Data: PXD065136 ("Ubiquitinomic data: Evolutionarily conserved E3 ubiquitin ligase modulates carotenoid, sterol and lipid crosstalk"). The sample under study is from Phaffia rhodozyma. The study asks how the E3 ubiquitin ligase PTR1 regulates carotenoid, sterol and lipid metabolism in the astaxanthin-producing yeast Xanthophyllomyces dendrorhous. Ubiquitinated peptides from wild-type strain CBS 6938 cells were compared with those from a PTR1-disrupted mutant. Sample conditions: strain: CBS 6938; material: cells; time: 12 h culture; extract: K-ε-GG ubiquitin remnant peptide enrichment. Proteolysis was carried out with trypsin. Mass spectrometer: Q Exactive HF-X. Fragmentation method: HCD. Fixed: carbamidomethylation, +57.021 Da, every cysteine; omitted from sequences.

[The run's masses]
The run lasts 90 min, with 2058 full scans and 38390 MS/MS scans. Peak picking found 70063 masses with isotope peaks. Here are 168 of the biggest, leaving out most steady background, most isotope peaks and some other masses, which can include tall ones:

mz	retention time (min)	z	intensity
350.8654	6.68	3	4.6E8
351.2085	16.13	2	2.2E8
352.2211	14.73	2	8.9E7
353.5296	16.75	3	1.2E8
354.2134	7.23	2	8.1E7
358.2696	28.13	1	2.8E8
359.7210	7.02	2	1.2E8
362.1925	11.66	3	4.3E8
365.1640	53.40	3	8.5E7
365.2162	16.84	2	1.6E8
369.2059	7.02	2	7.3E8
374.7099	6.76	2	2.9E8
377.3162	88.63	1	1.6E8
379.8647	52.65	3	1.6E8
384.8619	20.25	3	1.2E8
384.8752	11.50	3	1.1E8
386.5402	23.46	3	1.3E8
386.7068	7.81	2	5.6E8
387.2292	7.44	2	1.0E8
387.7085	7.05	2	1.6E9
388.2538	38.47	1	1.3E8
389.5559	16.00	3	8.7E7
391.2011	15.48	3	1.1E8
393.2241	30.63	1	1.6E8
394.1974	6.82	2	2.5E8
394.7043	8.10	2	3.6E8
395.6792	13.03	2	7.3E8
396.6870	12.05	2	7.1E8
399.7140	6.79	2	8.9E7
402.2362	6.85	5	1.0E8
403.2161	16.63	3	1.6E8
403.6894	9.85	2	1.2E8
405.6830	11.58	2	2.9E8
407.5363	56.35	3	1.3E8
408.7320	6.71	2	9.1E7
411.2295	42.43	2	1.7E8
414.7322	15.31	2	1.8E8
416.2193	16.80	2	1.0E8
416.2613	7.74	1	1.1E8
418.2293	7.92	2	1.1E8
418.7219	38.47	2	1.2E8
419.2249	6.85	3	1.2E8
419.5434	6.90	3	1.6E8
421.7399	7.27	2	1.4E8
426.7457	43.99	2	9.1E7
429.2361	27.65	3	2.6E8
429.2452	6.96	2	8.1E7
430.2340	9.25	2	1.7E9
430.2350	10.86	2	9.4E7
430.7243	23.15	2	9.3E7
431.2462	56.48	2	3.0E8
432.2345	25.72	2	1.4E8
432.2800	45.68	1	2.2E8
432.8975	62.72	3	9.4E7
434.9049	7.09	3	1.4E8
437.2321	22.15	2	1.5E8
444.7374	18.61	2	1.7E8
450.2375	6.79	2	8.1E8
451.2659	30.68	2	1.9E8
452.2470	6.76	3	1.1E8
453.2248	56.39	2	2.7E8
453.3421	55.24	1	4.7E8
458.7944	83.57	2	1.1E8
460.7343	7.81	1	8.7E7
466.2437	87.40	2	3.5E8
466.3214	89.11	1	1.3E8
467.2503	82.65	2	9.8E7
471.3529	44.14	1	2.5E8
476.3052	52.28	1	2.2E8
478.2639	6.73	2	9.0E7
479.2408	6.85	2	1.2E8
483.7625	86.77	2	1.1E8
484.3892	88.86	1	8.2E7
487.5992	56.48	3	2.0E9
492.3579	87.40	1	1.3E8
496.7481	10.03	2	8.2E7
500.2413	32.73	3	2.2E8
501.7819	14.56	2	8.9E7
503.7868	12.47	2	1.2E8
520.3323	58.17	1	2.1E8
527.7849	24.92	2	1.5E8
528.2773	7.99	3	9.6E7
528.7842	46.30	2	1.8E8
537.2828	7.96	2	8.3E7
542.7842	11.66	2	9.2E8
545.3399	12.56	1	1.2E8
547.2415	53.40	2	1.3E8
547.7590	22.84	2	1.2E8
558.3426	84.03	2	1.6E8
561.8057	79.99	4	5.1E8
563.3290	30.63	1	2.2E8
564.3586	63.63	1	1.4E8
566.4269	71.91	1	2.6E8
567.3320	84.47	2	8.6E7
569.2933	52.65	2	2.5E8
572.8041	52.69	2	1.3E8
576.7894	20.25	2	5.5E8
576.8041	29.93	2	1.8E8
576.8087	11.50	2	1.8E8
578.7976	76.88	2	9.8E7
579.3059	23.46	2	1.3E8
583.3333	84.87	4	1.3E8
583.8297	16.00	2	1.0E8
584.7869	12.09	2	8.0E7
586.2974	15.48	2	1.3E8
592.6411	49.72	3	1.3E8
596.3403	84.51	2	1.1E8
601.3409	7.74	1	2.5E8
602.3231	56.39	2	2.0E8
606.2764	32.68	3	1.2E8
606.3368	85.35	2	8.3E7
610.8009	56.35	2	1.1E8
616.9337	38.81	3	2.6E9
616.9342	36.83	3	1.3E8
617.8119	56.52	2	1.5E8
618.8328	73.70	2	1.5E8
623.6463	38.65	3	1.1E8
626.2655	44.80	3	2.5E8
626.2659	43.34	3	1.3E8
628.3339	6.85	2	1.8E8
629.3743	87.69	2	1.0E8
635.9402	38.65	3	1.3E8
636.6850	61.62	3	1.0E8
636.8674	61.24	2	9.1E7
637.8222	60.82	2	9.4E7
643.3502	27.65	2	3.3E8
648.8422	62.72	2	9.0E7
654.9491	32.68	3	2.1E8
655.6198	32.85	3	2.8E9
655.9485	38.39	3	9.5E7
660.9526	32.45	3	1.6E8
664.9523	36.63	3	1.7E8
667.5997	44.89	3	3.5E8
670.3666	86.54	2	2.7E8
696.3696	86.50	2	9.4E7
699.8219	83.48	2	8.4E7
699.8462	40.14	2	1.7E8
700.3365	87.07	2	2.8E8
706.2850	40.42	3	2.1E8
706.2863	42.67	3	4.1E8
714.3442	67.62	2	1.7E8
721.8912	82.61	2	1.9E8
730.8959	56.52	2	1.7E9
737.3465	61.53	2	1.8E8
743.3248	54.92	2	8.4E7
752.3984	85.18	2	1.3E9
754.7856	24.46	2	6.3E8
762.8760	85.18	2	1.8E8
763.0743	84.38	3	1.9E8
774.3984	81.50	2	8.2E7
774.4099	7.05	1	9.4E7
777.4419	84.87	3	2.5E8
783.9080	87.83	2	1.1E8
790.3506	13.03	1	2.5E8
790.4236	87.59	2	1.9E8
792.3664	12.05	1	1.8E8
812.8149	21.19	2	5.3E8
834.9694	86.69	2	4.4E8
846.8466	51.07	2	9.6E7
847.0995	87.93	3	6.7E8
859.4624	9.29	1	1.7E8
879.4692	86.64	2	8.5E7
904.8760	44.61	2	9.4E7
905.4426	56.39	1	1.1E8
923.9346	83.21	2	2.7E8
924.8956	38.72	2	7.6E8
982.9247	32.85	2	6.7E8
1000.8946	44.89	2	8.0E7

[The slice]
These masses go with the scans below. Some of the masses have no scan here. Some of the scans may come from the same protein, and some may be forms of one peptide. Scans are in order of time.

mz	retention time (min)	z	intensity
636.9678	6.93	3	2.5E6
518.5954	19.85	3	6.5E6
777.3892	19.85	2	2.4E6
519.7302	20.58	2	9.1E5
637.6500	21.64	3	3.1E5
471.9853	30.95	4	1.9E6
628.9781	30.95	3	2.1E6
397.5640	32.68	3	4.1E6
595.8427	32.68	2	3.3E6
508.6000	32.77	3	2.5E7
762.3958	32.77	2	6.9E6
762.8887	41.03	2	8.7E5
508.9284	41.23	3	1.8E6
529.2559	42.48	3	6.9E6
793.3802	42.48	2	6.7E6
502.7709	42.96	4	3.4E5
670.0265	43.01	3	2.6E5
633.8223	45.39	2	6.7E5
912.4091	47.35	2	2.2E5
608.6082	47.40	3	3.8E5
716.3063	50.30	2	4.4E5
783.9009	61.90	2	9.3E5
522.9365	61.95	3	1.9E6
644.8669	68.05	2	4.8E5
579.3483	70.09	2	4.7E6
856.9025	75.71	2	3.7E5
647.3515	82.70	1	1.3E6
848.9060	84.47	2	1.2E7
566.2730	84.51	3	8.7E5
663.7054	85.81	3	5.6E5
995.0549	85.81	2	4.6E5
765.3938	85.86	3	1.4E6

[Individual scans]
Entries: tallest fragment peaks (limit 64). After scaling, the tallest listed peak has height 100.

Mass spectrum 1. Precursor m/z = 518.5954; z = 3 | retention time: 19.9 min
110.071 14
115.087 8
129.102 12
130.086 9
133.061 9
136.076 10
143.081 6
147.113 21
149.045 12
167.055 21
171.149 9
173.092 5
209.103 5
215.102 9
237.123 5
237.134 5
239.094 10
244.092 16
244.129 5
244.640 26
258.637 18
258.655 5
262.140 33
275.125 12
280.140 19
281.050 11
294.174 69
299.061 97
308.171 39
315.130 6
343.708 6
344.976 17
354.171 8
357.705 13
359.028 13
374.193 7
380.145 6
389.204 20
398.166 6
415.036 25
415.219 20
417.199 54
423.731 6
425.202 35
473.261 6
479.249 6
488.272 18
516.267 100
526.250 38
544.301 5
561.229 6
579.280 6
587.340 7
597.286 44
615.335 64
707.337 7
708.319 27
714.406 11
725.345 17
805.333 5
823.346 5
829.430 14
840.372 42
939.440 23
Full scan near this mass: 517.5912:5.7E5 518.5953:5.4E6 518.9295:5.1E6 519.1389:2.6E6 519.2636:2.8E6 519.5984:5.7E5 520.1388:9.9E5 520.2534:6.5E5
What it could be: {"AAHHVVVDQATYDK": 0.99}
From: 40S ribosomal protein S25 (A0A0F7STQ1, Phaffia rhodozyma)
Fragment matches:
* 110.071 = imm. H
* 115.087 = a2
* 129.102 = y1-H2O
* 130.086 = y1-NH3
* 136.076 = imm. Y
* 143.081 = b2
* 147.113 = y1
* 173.092 = AT internal
* 209.103 = b4++
* 215.102 = VD internal
* 237.134 = HV internal
* 244.092 = DQ internal
* 244.129 = y2-H2O
* 258.637 = b5++
* 262.140 = y2
* 275.125 = HH internal
* 280.140 = b3
* 308.171 = b6++
* 315.130 = DQA internal
* 354.171 = y6-H2O++
* 357.705 = b7++
* 374.193 = HHV internal
* 380.145 = TYD internal
* 389.204 = a4
* 415.219 = b8++
* 417.199 = b4
* 425.202 = y3
* 473.261 = HHVV internal
* 479.249 = b9++
* 488.272 = a5
* 516.267 = b5
* 526.250 = y4
* 579.280 = y5-H2O
* 587.340 = a6
* 597.286 = y5
* 615.335 = b6
* 707.337 = y6-H2O
* 708.319 = y6-NH3
* 714.406 = b7
* 725.345 = y6
* 823.346 = y7-NH3
* 829.430 = b8
* 840.372 = y7
* 939.440 = y8

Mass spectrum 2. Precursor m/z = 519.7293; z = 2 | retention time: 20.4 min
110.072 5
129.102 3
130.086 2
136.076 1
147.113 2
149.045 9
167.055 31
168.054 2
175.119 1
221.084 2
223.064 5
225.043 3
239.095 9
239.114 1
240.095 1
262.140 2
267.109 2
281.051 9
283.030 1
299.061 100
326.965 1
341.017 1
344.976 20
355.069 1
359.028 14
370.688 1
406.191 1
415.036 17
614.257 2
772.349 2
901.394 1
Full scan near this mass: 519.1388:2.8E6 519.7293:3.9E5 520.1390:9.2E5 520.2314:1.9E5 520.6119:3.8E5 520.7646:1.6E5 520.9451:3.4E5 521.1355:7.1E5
What it could be: {"HEFEAYDK": 0.90}
From: Phosphomannomutase (A0A0F7SI10, Phaffia rhodozyma)
Fragment matches:
* 110.072 = imm. H
* 129.102 = y1-H2O
* 130.086 = y1-NH3
* 136.076 = imm. Y
* 147.113 = y1
* 239.114 = a2
* 262.140 = y2
* 267.109 = b2
* 614.257 = b5
* 772.349 = y6
* 901.394 = y7

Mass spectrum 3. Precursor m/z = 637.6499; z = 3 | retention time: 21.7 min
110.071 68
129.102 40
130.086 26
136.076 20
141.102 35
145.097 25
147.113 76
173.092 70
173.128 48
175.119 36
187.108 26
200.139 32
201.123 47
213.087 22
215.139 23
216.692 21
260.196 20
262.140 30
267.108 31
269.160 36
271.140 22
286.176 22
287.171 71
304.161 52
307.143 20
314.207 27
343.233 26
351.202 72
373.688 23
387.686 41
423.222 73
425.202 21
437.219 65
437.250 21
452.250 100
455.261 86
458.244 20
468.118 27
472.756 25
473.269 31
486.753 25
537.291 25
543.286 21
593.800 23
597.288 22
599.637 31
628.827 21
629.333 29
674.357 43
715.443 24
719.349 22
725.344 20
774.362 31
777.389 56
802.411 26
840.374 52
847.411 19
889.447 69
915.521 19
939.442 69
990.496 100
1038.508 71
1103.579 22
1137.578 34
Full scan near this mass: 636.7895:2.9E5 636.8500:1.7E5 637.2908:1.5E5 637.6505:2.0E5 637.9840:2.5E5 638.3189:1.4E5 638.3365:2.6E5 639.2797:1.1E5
Relative to scan 1, the neutral mass is about 357.16 Da heavier. The peaks in common include scan 1's y1, y2, y3, y5, y6, y7 and y8. Shifted by that mass, divided by the ion's charge: scan 1's b4 to 774.362 (b6 here), b4++ to 387.686 (b6++ here), b5++ to 437.219 (b7++ here), b6++ to 486.753 (b8++ here), b8++ to 593.800 (b10++ here).
What it could be: {"DK(+114.04)AAHHVVVDQATYDK": 0.99}
From: 40S ribosomal protein S25 (A0A0F7STQ1, Phaffia rhodozyma)
Fragment matches:
* 110.071 = imm. H
* 129.102 = y1-H2O
* 130.086 = y1-NH3
* 136.076 = imm. Y
* 147.113 = y1
* 262.140 = y2
* 387.686 = b6++
* 425.202 = y3
* 437.219 = b7++
* 486.753 = b8++
* 593.800 = b10++
* 597.288 = y5
* 725.344 = y6
* 774.362 = b6
* 777.389 = y14++
* 840.374 = y7
* 889.447 = y15-H2O++
* 939.442 = y8
* 1038.508 = y9
* 1137.578 = y10

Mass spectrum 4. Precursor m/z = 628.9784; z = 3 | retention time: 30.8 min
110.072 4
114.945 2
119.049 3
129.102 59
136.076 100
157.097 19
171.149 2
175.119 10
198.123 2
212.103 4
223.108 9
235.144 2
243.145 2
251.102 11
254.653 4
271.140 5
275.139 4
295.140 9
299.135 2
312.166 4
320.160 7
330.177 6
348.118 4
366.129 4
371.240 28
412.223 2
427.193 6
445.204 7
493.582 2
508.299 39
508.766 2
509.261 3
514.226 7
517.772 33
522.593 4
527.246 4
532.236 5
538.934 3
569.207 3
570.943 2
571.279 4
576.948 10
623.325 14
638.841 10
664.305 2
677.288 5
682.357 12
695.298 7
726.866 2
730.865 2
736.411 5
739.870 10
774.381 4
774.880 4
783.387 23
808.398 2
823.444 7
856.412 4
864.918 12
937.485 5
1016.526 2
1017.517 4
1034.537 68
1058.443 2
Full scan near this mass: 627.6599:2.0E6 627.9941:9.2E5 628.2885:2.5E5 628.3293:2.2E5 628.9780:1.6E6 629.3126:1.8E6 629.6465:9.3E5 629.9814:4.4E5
What it could be: {"GVYSDSK(+114.04)PNSIDHPVR": 0.99}
From: Purine-cytosine permease (A0A0F7SRS5, Phaffia rhodozyma)
Fragment matches:
* 110.072 = imm. H
* 129.102 = a2
* 136.076 = imm. Y
* 157.097 = b2
* 175.119 = y1
* 212.103 = PN internal
* 223.108 = YS-CO internal
* 251.102 = YS internal
* 254.653 = y4++
* 299.135 = PNS internal
* 312.166 = y5++
* 320.160 = b3
* 330.177 = SK(+114.04) internal
* 348.118 = YSD-H2O internal
* 366.129 = YSD internal
* 371.240 = y3
* 412.223 = y7++
* 427.193 = DSK(+114.04)-H2O internal
* 445.204 = DSK(+114.04) internal
* 508.299 = y4
* 508.766 = y9-H2O++
* 509.261 = y9-NH3++
* 517.772 = y9++
* 522.593 = y13+++
* 527.246 = PNSID internal
* 532.236 = SDSK(+114.04) internal
* 576.948 = y14+++
* 623.325 = y5
* 638.841 = y10++
* 664.305 = PNSIDH internal
* 682.357 = y11++
* 730.865 = y12-H2O++
* 736.411 = y6
* 739.870 = y12++
* 774.381 = y13-H2O++
* 774.880 = y13-NH3++
* 783.387 = y13++
* 823.444 = y7
* 856.412 = y14-NH3++
* 864.918 = y14++
* 937.485 = y8
* 1016.526 = y9-H2O
* 1017.517 = y9-NH3
* 1034.537 = y9

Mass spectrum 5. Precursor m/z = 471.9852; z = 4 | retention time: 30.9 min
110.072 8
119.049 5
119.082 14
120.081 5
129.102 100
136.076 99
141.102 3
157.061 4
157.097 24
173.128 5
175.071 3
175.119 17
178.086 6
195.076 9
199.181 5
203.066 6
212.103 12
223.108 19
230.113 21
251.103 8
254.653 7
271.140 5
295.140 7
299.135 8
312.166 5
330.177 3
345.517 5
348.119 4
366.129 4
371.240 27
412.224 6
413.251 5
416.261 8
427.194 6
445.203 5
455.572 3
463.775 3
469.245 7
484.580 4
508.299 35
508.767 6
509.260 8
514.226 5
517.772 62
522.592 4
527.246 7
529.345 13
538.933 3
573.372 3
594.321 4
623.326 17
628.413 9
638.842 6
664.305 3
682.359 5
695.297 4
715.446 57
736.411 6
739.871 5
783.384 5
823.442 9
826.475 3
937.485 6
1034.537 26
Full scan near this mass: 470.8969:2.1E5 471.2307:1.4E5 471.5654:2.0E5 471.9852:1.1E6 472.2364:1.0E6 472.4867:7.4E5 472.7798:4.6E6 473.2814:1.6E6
The same neutral mass as scan 4, at another charge and at about the same time. The peaks in common include scan 4's y8, y9, y9++, y10++, y11++, y12++, y13++ and y13+++.
What it could be: {"GVYSDSK(+114.04)PNSIDHPVR": 0.99}
From: Purine-cytosine permease (A0A0F7SRS5, Phaffia rhodozyma)
Fragment matches:
* 110.072 = imm. H
* 129.102 = a2
* 136.076 = imm. Y
* 157.097 = b2
* 175.071 = SD-CO internal
* 175.119 = y1
* 203.066 = SD internal
* 212.103 = PN internal
* 223.108 = YS-CO internal
* 251.103 = YS internal
* 254.653 = y4++
* 299.135 = PNS internal
* 312.166 = y5++
* 330.177 = SK(+114.04) internal
* 345.517 = y9+++
* 348.119 = YSD-H2O internal
* 366.129 = YSD internal
* 371.240 = y3
* 412.224 = y7++
* 427.194 = DSK(+114.04)-H2O internal
* 445.203 = DSK(+114.04) internal
* 469.245 = y8++
* 508.299 = y4
* 508.767 = y9-H2O++
* 509.260 = y9-NH3++
* 517.772 = y9++
* 522.592 = y13+++
* 527.246 = PNSID internal
* 623.326 = y5
* 638.842 = y10++
* 664.305 = PNSIDH internal
* 682.359 = y11++
* 736.411 = y6
* 739.871 = y12++
* 783.384 = y13++
* 823.442 = y7
* 937.485 = y8
* 1034.537 = y9
Probably co-isolated: TQSVILQR (2+), giving b2 230.113, y3 416.261, y4 529.345, y5 628.413, y6 715.446

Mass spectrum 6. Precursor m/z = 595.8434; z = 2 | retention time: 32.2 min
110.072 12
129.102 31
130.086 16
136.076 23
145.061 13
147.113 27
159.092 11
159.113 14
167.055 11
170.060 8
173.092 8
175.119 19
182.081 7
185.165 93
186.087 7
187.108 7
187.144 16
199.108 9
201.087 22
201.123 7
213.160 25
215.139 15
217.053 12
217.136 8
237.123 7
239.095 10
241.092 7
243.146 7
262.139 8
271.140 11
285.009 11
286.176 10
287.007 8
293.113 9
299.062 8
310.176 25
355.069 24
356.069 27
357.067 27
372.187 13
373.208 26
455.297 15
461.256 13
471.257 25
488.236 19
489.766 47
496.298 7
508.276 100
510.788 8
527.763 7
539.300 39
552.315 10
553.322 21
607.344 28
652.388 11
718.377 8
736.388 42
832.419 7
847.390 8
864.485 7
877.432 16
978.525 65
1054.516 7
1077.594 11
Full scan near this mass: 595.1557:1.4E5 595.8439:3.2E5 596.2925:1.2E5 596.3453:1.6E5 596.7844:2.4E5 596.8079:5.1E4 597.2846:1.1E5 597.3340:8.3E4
What it could be: {"IVK(+114.04)EVPTYK": 0.99}
From: 40S ribosomal protein S25 (A0A0F7STQ1, Phaffia rhodozyma)
Fragment matches:
* 129.102 = y1-H2O
* 130.086 = y1-NH3
* 136.076 = imm. Y
* 147.113 = y1
* 185.165 = a2
* 199.108 = PT internal
* 213.160 = b2
* 310.176 = y2
* 372.187 = K(+114.04)E internal
* 455.297 = b3
* 471.257 = VK(+114.04)E internal
* 489.766 = y7++
* 508.276 = y4
* 539.300 = y8++
* 607.344 = y5
* 718.377 = y6-H2O
* 736.388 = y6
* 864.485 = b7-NH3
* 978.525 = y7
* 1077.594 = y8

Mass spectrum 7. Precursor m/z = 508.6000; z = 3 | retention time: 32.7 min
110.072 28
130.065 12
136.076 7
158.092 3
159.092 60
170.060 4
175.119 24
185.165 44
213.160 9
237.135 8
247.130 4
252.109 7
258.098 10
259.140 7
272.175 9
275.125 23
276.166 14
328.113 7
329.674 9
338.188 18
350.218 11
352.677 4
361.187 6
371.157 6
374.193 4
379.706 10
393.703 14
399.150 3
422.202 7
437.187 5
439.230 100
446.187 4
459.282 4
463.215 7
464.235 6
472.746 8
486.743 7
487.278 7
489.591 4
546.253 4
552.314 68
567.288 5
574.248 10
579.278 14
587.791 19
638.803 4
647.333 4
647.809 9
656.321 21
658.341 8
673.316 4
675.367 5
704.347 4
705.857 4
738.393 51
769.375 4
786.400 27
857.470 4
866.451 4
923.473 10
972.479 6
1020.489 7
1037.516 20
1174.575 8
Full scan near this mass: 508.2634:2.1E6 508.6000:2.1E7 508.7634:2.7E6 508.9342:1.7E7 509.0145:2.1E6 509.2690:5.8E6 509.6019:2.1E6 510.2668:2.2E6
What it could be: {"IVHHNGQWIYTR": 0.99}
From: 40S ribosomal protein S25 (A0A0F7STQ1, Phaffia rhodozyma)
Fragment matches:
* 110.072 = imm. H
* 136.076 = imm. Y
* 158.092 = y1-NH3
* 159.092 = imm. W
* 175.119 = y1
* 185.165 = a2
* 213.160 = b2
* 237.135 = VH internal
* 247.130 = HH-CO internal
* 252.109 = HN internal
* 259.140 = y2-NH3
* 275.125 = HH internal
* 276.166 = y2
* 329.674 = b6++
* 350.218 = b3
* 361.187 = y5-NH3++
* 374.193 = VHH internal
* 393.703 = b7++
* 422.202 = y3-NH3
* 437.187 = HNGQ internal
* 439.230 = y3
* 446.187 = HHNG internal
* 459.282 = a4
* 486.743 = b8++
* 487.278 = b4
* 552.314 = y4
* 579.278 = y9-NH3++
* 587.791 = y9++
* 647.809 = y10-NH3++
* 656.321 = y10++
* 658.341 = b6
* 705.857 = y11++
* 738.393 = y5
* 769.375 = b7-NH3
* 786.400 = b7
* 866.451 = y6
* 923.473 = y7
* 972.479 = b8
* 1020.489 = y8-NH3
* 1037.516 = y8
* 1174.575 = y9

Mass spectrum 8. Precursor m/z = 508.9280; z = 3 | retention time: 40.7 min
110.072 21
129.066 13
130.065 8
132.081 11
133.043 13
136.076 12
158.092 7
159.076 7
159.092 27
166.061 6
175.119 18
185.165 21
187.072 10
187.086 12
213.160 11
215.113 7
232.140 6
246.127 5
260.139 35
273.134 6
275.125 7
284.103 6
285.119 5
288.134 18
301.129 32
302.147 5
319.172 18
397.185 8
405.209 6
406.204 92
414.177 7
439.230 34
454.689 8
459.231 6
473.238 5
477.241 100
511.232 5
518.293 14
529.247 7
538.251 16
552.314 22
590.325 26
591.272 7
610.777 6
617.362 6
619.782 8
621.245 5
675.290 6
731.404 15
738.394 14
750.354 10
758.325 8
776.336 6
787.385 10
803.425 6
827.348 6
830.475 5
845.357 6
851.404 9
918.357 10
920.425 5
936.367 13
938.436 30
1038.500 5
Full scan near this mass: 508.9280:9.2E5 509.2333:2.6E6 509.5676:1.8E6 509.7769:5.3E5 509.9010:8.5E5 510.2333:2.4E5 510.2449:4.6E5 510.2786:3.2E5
Against scan 7, this peptide measures about 0.98 Da heavier. Shared peaks include that scan's b2, y1, y3, y4 and y5. Shifted by that mass: scan 7's b7 to 787.385, y8 to 1038.500.
What it could be: {"IVHHN(+0.98)GQWIYTR": 0.90}
From: 40S ribosomal protein S25 (A0A0F7STQ1, Phaffia rhodozyma)
Fragment matches:
* 110.072 = imm. H
* 136.076 = imm. Y
* 158.092 = y1-NH3
* 159.092 = imm. W
* 175.119 = y1
* 185.165 = a2
* 213.160 = b2
* 439.230 = y3
* 552.314 = y4
* 738.394 = y5
* 787.385 = b7
* 1038.500 = y8

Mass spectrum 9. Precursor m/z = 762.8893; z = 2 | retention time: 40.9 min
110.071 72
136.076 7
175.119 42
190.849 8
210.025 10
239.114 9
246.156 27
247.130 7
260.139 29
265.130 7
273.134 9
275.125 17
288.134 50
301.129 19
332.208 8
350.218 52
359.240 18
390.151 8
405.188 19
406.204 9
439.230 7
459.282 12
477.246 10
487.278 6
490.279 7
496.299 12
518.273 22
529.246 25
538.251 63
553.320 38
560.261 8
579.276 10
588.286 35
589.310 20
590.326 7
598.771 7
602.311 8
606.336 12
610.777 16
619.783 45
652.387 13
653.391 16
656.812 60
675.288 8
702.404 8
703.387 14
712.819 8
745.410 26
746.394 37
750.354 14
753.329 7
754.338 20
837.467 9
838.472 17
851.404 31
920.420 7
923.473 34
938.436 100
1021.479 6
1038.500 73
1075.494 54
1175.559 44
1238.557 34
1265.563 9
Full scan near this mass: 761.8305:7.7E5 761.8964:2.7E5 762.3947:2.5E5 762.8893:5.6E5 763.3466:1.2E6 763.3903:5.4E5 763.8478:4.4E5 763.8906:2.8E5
Same neutral mass as scan 8, at another charge and at about the same time. The peaks in common include that scan's y1, y3 and y8.
What it could be: {"IVHHN(+0.98)GQWIYTR": 0.99}
From: 40S ribosomal protein S25 (A0A0F7STQ1, Phaffia rhodozyma)
Fragment matches:
* 110.071 = imm. H
* 136.076 = imm. Y
* 175.119 = y1
* 332.208 = b3-H2O
* 350.218 = b3
* 390.151 = HHN(+0.98) internal
* 439.230 = y3
* 459.282 = a4
* 487.278 = b4
* 579.276 = y9-H2O++
* 588.286 = y9++
* 656.812 = y10++
* 923.473 = y7
* 1021.479 = y8-NH3
* 1038.500 = y8
* 1175.559 = y9

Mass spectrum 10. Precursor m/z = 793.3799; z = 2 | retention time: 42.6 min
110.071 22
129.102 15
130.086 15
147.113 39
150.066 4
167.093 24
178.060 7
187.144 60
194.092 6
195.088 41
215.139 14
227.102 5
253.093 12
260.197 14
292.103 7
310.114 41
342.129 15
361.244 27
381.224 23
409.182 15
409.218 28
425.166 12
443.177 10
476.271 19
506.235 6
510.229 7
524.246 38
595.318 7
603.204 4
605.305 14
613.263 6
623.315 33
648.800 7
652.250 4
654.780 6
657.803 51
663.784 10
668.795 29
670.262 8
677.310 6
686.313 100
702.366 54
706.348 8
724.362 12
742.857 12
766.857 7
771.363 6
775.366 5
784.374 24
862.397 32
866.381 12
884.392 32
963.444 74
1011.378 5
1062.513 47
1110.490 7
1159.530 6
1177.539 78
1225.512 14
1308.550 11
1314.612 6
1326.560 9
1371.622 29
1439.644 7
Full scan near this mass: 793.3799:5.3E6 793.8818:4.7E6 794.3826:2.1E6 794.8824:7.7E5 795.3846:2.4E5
What it could be: {"TIGHDVTCPEDTIK": 0.99}
From: Phosphomannomutase (A0A0F7SI10, Phaffia rhodozyma)
Fragment matches:
* 110.071 = imm. H
* 129.102 = y1-H2O
* 130.086 = y1-NH3
* 147.113 = y1
* 167.093 = GH-CO internal
* 187.144 = a2
* 195.088 = GH internal
* 215.139 = b2
* 227.102 = PE internal
* 253.093 = HD internal
* 260.197 = y2
* 310.114 = GHD internal
* 342.129 = PED internal
* 361.244 = y3
* 381.224 = a4
* 409.182 = GHDV internal
* 409.218 = b4
* 443.177 = PEDT internal
* 476.271 = y4
* 506.235 = b5-H2O
* 524.246 = b5
* 595.318 = a6
* 613.263 = b11++
* 623.315 = b6
* 648.800 = y11-H2O++
* 654.780 = b12-H2O++
* 657.803 = y11++
* 663.784 = b12++
* 677.310 = y12-H2O++
* 686.313 = y12++
* 702.366 = y6
* 706.348 = b7-H2O
* 724.362 = b7
* 742.857 = y13++
* 784.374 = p-H2O++
* 862.397 = y7
* 866.381 = b8-H2O
* 884.392 = b8
* 963.444 = y8
* 1062.513 = y9
* 1110.490 = b10
* 1159.530 = y10-H2O
* 1177.539 = y10
* 1225.512 = b11
* 1308.550 = b12-H2O
* 1326.560 = b12
* 1371.622 = y12
* 1439.644 = b13

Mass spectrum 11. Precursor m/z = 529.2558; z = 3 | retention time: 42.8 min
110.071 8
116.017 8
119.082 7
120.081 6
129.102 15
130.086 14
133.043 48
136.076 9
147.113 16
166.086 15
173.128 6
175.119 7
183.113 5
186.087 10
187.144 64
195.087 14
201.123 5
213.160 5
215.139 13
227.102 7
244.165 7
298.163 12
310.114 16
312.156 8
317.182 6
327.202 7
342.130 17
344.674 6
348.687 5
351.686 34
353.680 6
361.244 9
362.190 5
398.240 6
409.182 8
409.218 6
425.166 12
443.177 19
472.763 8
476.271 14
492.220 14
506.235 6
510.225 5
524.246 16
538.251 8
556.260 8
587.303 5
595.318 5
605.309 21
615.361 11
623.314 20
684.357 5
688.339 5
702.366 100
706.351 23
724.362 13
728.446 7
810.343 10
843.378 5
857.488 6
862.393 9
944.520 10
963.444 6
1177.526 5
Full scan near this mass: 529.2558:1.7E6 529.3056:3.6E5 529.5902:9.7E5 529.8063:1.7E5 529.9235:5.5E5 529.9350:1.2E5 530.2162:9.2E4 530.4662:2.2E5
The same neutral mass as scan 10, in a different charge state and at about the same time. Shared peaks include scan 10's b6, b7, y1, y3, y4, y6, y7 and y8.
What it could be: {"TIGHDVTCPEDTIK": 0.99}
From: Phosphomannomutase (A0A0F7SI10, Phaffia rhodozyma)
Fragment matches:
* 110.071 = imm. H
* 129.102 = y1-H2O
* 130.086 = y1-NH3
* 133.043 = imm. C(cam)
* 147.113 = y1
* 187.144 = a2
* 195.087 = GH internal
* 215.139 = b2
* 227.102 = PE internal
* 244.165 = a3
* 310.114 = GHD internal
* 342.130 = PED internal
* 351.686 = y6++
* 353.680 = b7-H2O++
* 361.244 = y3
* 409.182 = GHDV internal
* 409.218 = b4
* 443.177 = PEDT internal
* 476.271 = y4
* 506.235 = b5-H2O
* 524.246 = b5
* 556.260 = PEDTI internal
* 587.303 = y5-H2O
* 595.318 = a6
* 605.309 = y5
* 623.314 = b6
* 684.357 = y6-H2O
* 702.366 = y6
* 706.351 = b7-H2O
* 724.362 = b7
* 862.393 = y7
* 963.444 = y8
Probably co-isolated: ISELGWKPK (2+), giving b2 201.123, y5 615.361, y6 728.446, y7 857.488, y8 944.520

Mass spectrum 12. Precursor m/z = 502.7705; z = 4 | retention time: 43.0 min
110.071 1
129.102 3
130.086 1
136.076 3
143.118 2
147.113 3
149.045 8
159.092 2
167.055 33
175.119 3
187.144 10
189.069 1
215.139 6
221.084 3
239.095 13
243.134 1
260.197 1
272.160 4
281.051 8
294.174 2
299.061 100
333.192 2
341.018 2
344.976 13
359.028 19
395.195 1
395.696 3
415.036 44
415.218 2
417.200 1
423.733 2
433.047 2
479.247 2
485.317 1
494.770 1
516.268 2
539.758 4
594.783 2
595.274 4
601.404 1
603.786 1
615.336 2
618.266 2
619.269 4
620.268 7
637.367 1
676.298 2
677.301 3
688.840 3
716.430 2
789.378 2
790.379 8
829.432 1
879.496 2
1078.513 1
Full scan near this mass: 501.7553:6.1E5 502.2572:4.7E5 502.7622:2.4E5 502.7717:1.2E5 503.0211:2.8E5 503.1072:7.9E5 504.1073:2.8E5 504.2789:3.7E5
Relative to scan 1, this peptide measures about 454.29 Da heavier. The peaks in common include scan 1's b4, b5, b6, b8, b8++, b9++ and y1. Shifted by that mass: that scan's y2 to 716.430 (y5 here), y3 to 879.496 (y6 here).
What it could be: {"AAHHVVVDQATYDK(+114.04)IVK": 0.90}
From: 40S ribosomal protein S25 (A0A0F7STQ1, Phaffia rhodozyma)
Fragment matches:
* 110.071 = imm. H
* 129.102 = y1-H2O
* 130.086 = y1-NH3
* 136.076 = imm. Y
* 147.113 = y1
* 415.218 = b8++
* 417.200 = b4
* 479.247 = b9++
* 516.268 = b5
* 601.404 = y4
* 615.336 = b6
* 716.430 = y5
* 829.432 = b8
* 879.496 = y6

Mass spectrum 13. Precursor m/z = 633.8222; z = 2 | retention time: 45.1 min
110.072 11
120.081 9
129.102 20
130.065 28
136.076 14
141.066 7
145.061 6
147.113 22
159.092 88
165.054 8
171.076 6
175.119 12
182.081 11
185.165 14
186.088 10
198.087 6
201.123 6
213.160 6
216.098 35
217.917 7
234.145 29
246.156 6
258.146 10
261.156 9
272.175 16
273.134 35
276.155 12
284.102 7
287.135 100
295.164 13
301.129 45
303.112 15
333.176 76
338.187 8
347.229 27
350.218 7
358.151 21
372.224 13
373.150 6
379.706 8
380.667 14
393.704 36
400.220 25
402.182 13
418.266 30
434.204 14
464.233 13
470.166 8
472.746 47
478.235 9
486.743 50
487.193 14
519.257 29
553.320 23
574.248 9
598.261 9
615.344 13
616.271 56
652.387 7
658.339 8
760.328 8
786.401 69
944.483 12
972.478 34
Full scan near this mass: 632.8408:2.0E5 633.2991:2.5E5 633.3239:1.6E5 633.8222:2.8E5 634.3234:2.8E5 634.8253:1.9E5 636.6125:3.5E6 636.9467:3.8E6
Against scan 7, this peptide measures about 257.15 Da lighter. The peaks in common include that scan's b2, b3, b6, b7, b7++, b8 and b8++. Moved by the same mass: scan 7's y3 to 182.081 (y1 here), y4 to 295.164 (y2 here).
What it could be: {"IVHHNGQWIY": 0.99}
From: 40S ribosomal protein S25 (A0A0F7STQ1, Phaffia rhodozyma)
Fragment matches:
* 110.072 = imm. H
* 136.076 = imm. Y
* 159.092 = imm. W
* 182.081 = y1
* 185.165 = a2
* 213.160 = b2
* 295.164 = y2
* 350.218 = b3
* 393.704 = b7++
* 478.235 = b8-NH3++
* 486.743 = b8++
* 658.339 = b6
* 786.401 = b7
* 944.483 = a8
* 972.478 = b8

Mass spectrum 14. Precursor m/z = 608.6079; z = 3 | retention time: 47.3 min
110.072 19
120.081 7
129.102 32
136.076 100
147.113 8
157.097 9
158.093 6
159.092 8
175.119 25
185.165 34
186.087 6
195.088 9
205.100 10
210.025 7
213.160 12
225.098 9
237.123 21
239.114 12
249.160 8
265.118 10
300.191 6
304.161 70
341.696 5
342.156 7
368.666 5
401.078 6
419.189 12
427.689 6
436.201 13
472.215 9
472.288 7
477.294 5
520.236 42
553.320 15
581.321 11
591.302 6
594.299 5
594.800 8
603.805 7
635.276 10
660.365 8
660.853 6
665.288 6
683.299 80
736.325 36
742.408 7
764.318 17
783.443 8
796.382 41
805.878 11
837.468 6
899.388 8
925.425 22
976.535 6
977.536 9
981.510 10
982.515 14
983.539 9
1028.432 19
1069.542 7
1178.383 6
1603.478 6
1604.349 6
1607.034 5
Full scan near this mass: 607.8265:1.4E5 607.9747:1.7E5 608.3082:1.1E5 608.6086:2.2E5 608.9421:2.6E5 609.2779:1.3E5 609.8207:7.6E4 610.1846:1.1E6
What it could be: {"TYKGGNDYEIYTDER": 0.99}
From: Phosphomannomutase (A0A0F7SI10, Phaffia rhodozyma)
Fragment matches:
* 136.076 = imm. Y
* 158.093 = y1-NH3
* 175.119 = y1
* 237.123 = a2
* 265.118 = b2
* 304.161 = y2
* 342.156 = y5++
* 368.666 = b7++
* 419.189 = y3
* 520.236 = y4
* 665.288 = y5-H2O
* 683.299 = y5
* 736.325 = b7
* 796.382 = y6
* 899.388 = b8
* 925.425 = y7
* 1028.432 = b9

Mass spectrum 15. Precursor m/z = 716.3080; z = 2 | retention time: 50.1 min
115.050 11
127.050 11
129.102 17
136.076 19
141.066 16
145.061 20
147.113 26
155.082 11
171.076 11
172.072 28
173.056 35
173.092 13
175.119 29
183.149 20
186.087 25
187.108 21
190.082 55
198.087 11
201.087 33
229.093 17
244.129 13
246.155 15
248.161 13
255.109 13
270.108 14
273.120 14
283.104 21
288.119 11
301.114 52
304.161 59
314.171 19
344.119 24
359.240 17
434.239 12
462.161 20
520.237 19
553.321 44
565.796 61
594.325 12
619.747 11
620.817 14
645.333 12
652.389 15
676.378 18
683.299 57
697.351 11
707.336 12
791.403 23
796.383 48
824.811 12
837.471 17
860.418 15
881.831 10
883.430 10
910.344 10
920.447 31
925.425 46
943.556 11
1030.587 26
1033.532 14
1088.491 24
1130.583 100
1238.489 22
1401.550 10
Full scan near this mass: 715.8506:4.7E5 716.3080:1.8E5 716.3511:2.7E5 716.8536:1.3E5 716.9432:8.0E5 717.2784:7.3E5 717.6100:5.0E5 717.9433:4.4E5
Compared with scan 14, the neutral mass is about 392.20 Da lighter. Recurring here: that scan's y1, y2, y4, y5, y6 and y7. Moved by the same mass: scan 14's b7 to 344.119 (b4 here).
What it could be: {"GGNDYEIYTDER": 0.99}
From: Phosphomannomutase (A0A0F7SI10, Phaffia rhodozyma)
Fragment matches:
* 115.050 = b2
* 136.076 = imm. Y
* 175.119 = y1
* 229.093 = b3
* 304.161 = y2
* 344.119 = b4
* 520.237 = y4
* 683.299 = y5
* 796.383 = y6
* 925.425 = y7
* 1088.491 = y8

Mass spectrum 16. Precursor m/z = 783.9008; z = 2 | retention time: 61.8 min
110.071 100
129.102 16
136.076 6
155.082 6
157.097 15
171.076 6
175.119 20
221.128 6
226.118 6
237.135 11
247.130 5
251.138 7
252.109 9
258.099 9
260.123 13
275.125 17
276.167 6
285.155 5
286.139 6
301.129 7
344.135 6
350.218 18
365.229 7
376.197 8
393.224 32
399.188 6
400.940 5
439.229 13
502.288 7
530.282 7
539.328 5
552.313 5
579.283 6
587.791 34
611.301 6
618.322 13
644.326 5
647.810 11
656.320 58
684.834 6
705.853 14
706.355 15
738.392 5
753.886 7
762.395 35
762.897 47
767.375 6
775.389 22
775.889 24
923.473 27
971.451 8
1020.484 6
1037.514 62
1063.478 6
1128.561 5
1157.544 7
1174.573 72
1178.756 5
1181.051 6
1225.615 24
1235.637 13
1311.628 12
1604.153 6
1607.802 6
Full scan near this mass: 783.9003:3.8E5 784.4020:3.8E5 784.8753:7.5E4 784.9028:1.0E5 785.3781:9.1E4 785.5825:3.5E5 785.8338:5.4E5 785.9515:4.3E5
Against scan 7, this peptide measures about 43.01 Da heavier. The peaks in common include scan 7's y4, y5, y7, y8, y9, y9++, y10++ and y11++. Shifted by that mass: scan 7's b3 to 393.224, b4 to 530.282.
What it could be: {"(+43.01)-IVHHNGQWIYTR": 0.85}
From: 40S ribosomal protein S25 (A0A0F7STQ1, Phaffia rhodozyma)
Fragment matches:
* 110.071 = imm. H
* 129.102 = a1
* 136.076 = imm. Y
* 157.097 = b1
* 175.119 = y1
* 237.135 = VH internal
* 247.130 = HH-CO internal
* 252.109 = HN internal
* 275.125 = HH internal
* 276.167 = y2
* 365.229 = a3
* 393.224 = b3
* 439.229 = y3
* 502.288 = a4
* 530.282 = b4
* 552.313 = y4
* 579.283 = y9-NH3++
* 587.791 = y9++
* 644.326 = b5
* 647.810 = y10-NH3++
* 656.320 = y10++
* 705.853 = y11++
* 706.355 = y11++ 13C
* 738.392 = y5
* 775.389 = p-NH3++
* 775.889 = p-NH3++ 13C
* 923.473 = y7
* 1020.484 = y8-NH3
* 1037.514 = y8
* 1128.561 = b9
* 1157.544 = y9-NH3
* 1174.573 = y9
* 1311.628 = y10

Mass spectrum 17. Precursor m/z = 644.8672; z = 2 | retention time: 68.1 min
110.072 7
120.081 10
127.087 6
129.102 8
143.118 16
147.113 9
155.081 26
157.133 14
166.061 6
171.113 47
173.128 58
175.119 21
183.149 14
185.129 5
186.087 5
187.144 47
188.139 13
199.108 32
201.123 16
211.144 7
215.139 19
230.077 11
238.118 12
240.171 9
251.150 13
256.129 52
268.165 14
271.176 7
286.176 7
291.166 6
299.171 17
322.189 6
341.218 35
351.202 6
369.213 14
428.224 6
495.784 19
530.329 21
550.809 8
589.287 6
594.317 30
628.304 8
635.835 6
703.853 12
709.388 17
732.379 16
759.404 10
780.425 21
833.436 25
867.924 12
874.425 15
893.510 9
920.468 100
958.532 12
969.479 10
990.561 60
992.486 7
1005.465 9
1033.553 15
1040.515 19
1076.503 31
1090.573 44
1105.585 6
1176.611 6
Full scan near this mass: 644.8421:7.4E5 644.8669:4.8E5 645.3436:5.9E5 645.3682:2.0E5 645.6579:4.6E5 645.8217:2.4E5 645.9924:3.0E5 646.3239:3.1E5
What it could be: {"LGQPLASQSFIK": 0.99}
From: Phosphomannomutase (A0A0F7SI10, Phaffia rhodozyma)
Fragment matches:
* 120.081 = imm. F
* 129.102 = y1-H2O
* 143.118 = a2
* 147.113 = y1
* 171.113 = b2
* 271.176 = a3
* 299.171 = b3
* 495.784 = y9++
* 550.809 = y10-H2O++
* 709.388 = y6
* 780.425 = y7
* 893.510 = y8
* 990.561 = y9
Probably co-isolated: TPGISTSDLLER (2+), giving y1 175.119, b2 199.108, b3 256.129, b4 369.213, y4 530.329, y7 833.436, y8 920.468, y9 1033.553, y10 1090.573

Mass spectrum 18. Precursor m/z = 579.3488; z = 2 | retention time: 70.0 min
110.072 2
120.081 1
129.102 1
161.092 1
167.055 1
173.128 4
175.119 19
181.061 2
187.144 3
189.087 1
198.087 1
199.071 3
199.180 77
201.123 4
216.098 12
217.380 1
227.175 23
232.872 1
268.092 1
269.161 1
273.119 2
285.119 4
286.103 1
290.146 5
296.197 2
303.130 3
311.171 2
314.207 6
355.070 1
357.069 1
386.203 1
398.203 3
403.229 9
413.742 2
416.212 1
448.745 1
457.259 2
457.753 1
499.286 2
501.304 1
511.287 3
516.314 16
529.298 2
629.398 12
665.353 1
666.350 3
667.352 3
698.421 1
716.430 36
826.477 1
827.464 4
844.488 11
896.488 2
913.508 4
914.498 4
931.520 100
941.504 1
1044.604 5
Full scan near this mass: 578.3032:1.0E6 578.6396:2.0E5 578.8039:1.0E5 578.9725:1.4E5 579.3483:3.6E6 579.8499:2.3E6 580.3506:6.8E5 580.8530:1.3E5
What it could be: {"LISQSILIDR": 0.99}
From: 40S ribosomal protein S25 (A0A0F7STQ1, Phaffia rhodozyma)
Fragment matches:
* 173.128 = IS-CO internal
* 175.119 = y1
* 198.087 = SQ-H2O internal
* 199.180 = a2
* 201.123 = IS internal
* 216.098 = SQ internal
* 227.175 = b2
* 273.119 = y2-NH3
* 285.119 = SQS-H2O internal
* 290.146 = y2
* 296.197 = b3-H2O
* 303.130 = SQS internal
* 314.207 = b3
* 386.203 = y3-NH3
* 403.229 = y3
* 413.742 = y7-H2O++
* 416.212 = ISQS internal
* 457.259 = y8-H2O++
* 457.753 = y8-NH3++
* 499.286 = y4-NH3
* 501.304 = a5
* 511.287 = b5-H2O
* 516.314 = y4
* 529.298 = b5
* 629.398 = y5
* 698.421 = y6-H2O
* 716.430 = y6
* 826.477 = y7-H2O
* 827.464 = y7-NH3
* 844.488 = y7
* 913.508 = y8-H2O
* 914.498 = y8-NH3
* 931.520 = y8
* 1044.604 = y9

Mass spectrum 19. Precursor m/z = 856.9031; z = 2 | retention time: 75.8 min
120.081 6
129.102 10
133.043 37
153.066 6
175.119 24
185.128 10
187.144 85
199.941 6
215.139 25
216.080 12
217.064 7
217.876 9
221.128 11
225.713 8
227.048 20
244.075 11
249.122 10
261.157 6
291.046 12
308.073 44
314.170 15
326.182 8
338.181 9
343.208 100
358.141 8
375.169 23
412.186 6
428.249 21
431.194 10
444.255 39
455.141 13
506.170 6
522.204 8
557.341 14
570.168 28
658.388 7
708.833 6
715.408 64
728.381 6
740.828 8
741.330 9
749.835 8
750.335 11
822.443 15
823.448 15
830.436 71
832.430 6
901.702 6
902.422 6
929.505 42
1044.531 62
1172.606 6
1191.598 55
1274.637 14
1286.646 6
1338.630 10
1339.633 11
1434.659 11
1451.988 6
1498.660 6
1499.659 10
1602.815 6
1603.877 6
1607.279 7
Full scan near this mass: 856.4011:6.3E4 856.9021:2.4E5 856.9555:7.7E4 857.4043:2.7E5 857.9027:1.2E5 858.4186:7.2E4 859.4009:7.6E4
What it could be: {"TICM(+15.99)FDVDGTLTPAR": 0.99}
From: Phosphomannomutase (A0A0F7SI10, Phaffia rhodozyma)
Fragment matches:
* 120.081 = imm. F
* 133.043 = imm. C(cam)
* 175.119 = y1
* 187.144 = a2
* 215.139 = b2
* 308.073 = CM(+15.99) internal
* 326.182 = y3-NH3
* 343.208 = y3
* 375.169 = b3
* 444.255 = y4
* 455.141 = CM(+15.99)F internal
* 522.204 = b4
* 557.341 = y5
* 570.168 = CM(+15.99)FD internal
* 658.388 = y6
* 715.408 = y7
* 740.828 = y13-H2O++
* 741.330 = y13-H2O++ 13C
* 749.835 = y13++
* 750.335 = y13++ 13C
* 830.436 = y8
* 929.505 = y9
* 1044.531 = y10
* 1191.598 = y11
* 1274.637 = y12-CH4SO
* 1338.630 = y12
* 1339.633 = y12 13C
* 1434.659 = y13-CH4SO
* 1498.660 = y13
* 1499.659 = y13 13C

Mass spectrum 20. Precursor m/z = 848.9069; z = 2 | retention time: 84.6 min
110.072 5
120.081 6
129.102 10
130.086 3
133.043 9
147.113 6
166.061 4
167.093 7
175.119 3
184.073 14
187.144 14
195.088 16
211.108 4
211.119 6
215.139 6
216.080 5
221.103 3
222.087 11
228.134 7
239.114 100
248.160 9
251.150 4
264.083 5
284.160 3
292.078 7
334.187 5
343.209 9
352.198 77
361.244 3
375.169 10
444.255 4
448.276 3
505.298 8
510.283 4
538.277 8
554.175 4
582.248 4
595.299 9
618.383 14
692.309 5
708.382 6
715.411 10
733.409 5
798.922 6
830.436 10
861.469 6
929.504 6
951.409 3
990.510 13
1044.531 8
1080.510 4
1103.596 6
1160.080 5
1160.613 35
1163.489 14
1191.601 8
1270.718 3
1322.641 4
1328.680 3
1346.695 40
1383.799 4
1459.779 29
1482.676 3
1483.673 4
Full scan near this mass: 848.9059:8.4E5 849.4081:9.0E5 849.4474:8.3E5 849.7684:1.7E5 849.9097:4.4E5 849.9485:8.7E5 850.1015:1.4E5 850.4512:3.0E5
Against scan 19, this peptide measures about 15.99 Da lighter. Recurring here: that scan's y1, y3, y4, y7, y8, y9, y10 and y11. Moved by the same mass: scan 19's y12 to 1322.641, y13 to 1482.676.
What it could be: {"TICMFDVDGTLTPAR": 0.99}
From: Phosphomannomutase (A0A0F7SI10, Phaffia rhodozyma)
Fragment matches:
* 120.081 = imm. F
* 133.043 = imm. C(cam)
* 175.119 = y1
* 187.144 = a2
* 215.139 = b2
* 343.209 = y3
* 375.169 = b3
* 444.255 = y4
* 715.411 = y7
* 830.436 = y8
* 929.504 = y9
* 1044.531 = y10
* 1191.601 = y11
* 1322.641 = y12
* 1482.676 = y13
* 1483.673 = y13 13C
Probably co-isolated: THLWGIEQDLGSLTK (2+), giving y1 147.113, b2 239.114, y2 248.160, b3 352.198, y3 361.244, y4 448.276, y5 505.298, b4 538.277, b5 595.299, y6 618.383, b6 708.382, y7 733.409, y8 861.469, y9 990.510, b9 1080.510, y10 1103.596, y11 1160.613, y12 1346.695, y13 1459.779

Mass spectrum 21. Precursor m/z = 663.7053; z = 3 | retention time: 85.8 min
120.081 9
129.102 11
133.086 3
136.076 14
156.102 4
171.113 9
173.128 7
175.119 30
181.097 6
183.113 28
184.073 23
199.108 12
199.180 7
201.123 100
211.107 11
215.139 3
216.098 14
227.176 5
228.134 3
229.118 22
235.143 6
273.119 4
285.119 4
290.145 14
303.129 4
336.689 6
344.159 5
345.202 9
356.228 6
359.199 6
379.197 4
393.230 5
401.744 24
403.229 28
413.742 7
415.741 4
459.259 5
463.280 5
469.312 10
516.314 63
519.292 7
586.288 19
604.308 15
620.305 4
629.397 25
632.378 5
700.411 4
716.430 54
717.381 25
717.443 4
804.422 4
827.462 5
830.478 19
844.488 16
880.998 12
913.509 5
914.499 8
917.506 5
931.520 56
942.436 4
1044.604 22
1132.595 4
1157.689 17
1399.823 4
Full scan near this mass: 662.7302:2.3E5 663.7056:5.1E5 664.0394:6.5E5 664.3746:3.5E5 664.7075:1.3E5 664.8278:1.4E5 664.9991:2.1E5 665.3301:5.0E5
Compared with scan 18, this peptide measures about 831.41 Da heavier. Recurring here: that scan's y2, y3, y4, y5, y6, y7, y8 and y9.
What it could be: {"EVPTYK(+114.04)LISQSILIDR": 0.99}
From: 40S ribosomal protein S25 (A0A0F7STQ1, Phaffia rhodozyma)
Fragment matches:
* 136.076 = imm. Y
* 171.113 = PT-CO internal
* 175.119 = y1
* 181.097 = PT-H2O internal
* 199.108 = PT internal
* 199.180 = LI-CO internal
* 201.123 = a2
* 211.107 = b2-H2O
* 216.098 = SQ internal
* 227.176 = LI internal
* 229.118 = b2
* 273.119 = y2-NH3
* 285.119 = SQS-H2O internal
* 290.145 = y2
* 303.129 = SQS internal
* 356.228 = K(+114.04)L internal
* 403.229 = y3
* 413.742 = y7-H2O++
* 469.312 = K(+114.04)LI internal
* 516.314 = y4
* 519.292 = YK(+114.04)L internal
* 604.308 = PTYK(+114.04) internal
* 629.397 = y5
* 632.378 = YK(+114.04)LI internal
* 700.411 = y11++
* 716.430 = y6
* 827.462 = y7-NH3
* 830.478 = PTYK(+114.04)LI internal
* 844.488 = y7
* 880.998 = y14++
* 913.509 = y8-H2O
* 914.499 = y8-NH3
* 931.520 = y8
* 1044.604 = y9
* 1157.689 = y10
* 1399.823 = y11

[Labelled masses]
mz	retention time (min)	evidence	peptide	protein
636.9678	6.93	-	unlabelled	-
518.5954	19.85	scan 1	AAHHVVVDQATYDK	40S ribosomal protein S25 (A0A0F7STQ1)
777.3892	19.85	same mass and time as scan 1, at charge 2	AAHHVVVDQATYDK	40S ribosomal protein S25 (A0A0F7STQ1)
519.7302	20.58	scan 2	HEFEAYDK	Phosphomannomutase (A0A0F7SI10)
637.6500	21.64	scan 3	DK(+114.04)AAHHVVVDQATYDK	40S ribosomal protein S25 (A0A0F7STQ1)
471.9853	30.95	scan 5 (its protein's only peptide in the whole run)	GVYSDSK(+114.04)PNSIDHPVR	Purine-cytosine permease (A0A0F7SRS5) (rests on one peptide)
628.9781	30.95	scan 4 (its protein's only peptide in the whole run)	GVYSDSK(+114.04)PNSIDHPVR	Purine-cytosine permease (A0A0F7SRS5) (rests on one peptide)
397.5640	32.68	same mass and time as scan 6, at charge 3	IVK(+114.04)EVPTYK	40S ribosomal protein S25 (A0A0F7STQ1)
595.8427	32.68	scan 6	IVK(+114.04)EVPTYK	40S ribosomal protein S25 (A0A0F7STQ1)
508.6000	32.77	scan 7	IVHHNGQWIYTR	40S ribosomal protein S25 (A0A0F7STQ1)
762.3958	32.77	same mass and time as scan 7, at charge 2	IVHHNGQWIYTR	40S ribosomal protein S25 (A0A0F7STQ1)
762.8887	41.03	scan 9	IVHHN(+0.98)GQWIYTR	40S ribosomal protein S25 (A0A0F7STQ1)
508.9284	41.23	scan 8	IVHHN(+0.98)GQWIYTR	40S ribosomal protein S25 (A0A0F7STQ1)
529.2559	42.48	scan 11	TIGHDVTCPEDTIK	Phosphomannomutase (A0A0F7SI10)
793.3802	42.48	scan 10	TIGHDVTCPEDTIK	Phosphomannomutase (A0A0F7SI10)
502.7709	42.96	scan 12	AAHHVVVDQATYDK(+114.04)IVK	40S ribosomal protein S25 (A0A0F7STQ1)
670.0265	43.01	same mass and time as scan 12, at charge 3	AAHHVVVDQATYDK(+114.04)IVK	40S ribosomal protein S25 (A0A0F7STQ1)
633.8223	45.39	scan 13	IVHHNGQWIY	40S ribosomal protein S25 (A0A0F7STQ1)
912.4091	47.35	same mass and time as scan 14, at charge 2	TYKGGNDYEIYTDER	Phosphomannomutase (A0A0F7SI10)
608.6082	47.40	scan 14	TYKGGNDYEIYTDER	Phosphomannomutase (A0A0F7SI10)
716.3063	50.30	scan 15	GGNDYEIYTDER	Phosphomannomutase (A0A0F7SI10)
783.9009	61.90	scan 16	(+43.01)-IVHHNGQWIYTR	40S ribosomal protein S25 (A0A0F7STQ1)
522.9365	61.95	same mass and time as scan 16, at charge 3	(+43.01)-IVHHNGQWIYTR	40S ribosomal protein S25 (A0A0F7STQ1)
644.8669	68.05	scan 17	LGQPLASQSFIK	Phosphomannomutase (A0A0F7SI10)
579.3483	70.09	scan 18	LISQSILIDR	40S ribosomal protein S25 (A0A0F7STQ1)
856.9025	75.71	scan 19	TICM(+15.99)FDVDGTLTPAR	Phosphomannomutase (A0A0F7SI10)
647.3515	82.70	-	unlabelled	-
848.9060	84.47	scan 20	TICMFDVDGTLTPAR	Phosphomannomutase (A0A0F7SI10)
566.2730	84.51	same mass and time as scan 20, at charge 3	TICMFDVDGTLTPAR	Phosphomannomutase (A0A0F7SI10)
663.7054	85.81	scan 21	EVPTYK(+114.04)LISQSILIDR	40S ribosomal protein S25 (A0A0F7STQ1)
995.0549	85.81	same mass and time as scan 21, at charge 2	EVPTYK(+114.04)LISQSILIDR	40S ribosomal protein S25 (A0A0F7STQ1)
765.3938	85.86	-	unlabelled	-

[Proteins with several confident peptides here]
- Scans 1, 3, 6, 7, 8, 9, 12, 13, 16, 18 and 21: 8 peptides of 40S ribosomal protein S25 (A0A0F7STQ1, Phaffia rhodozyma). These scans cover residues 27-61 and 85-96 of its 103 residues.
- Scans 2, 10, 11, 14, 15, 17, 19 and 20: 6 peptides of Phosphomannomutase (A0A0F7SI10, Phaffia rhodozyma). These scans cover residues 21-35, 95-106, 159-166 and 229-257 of its 267 residues.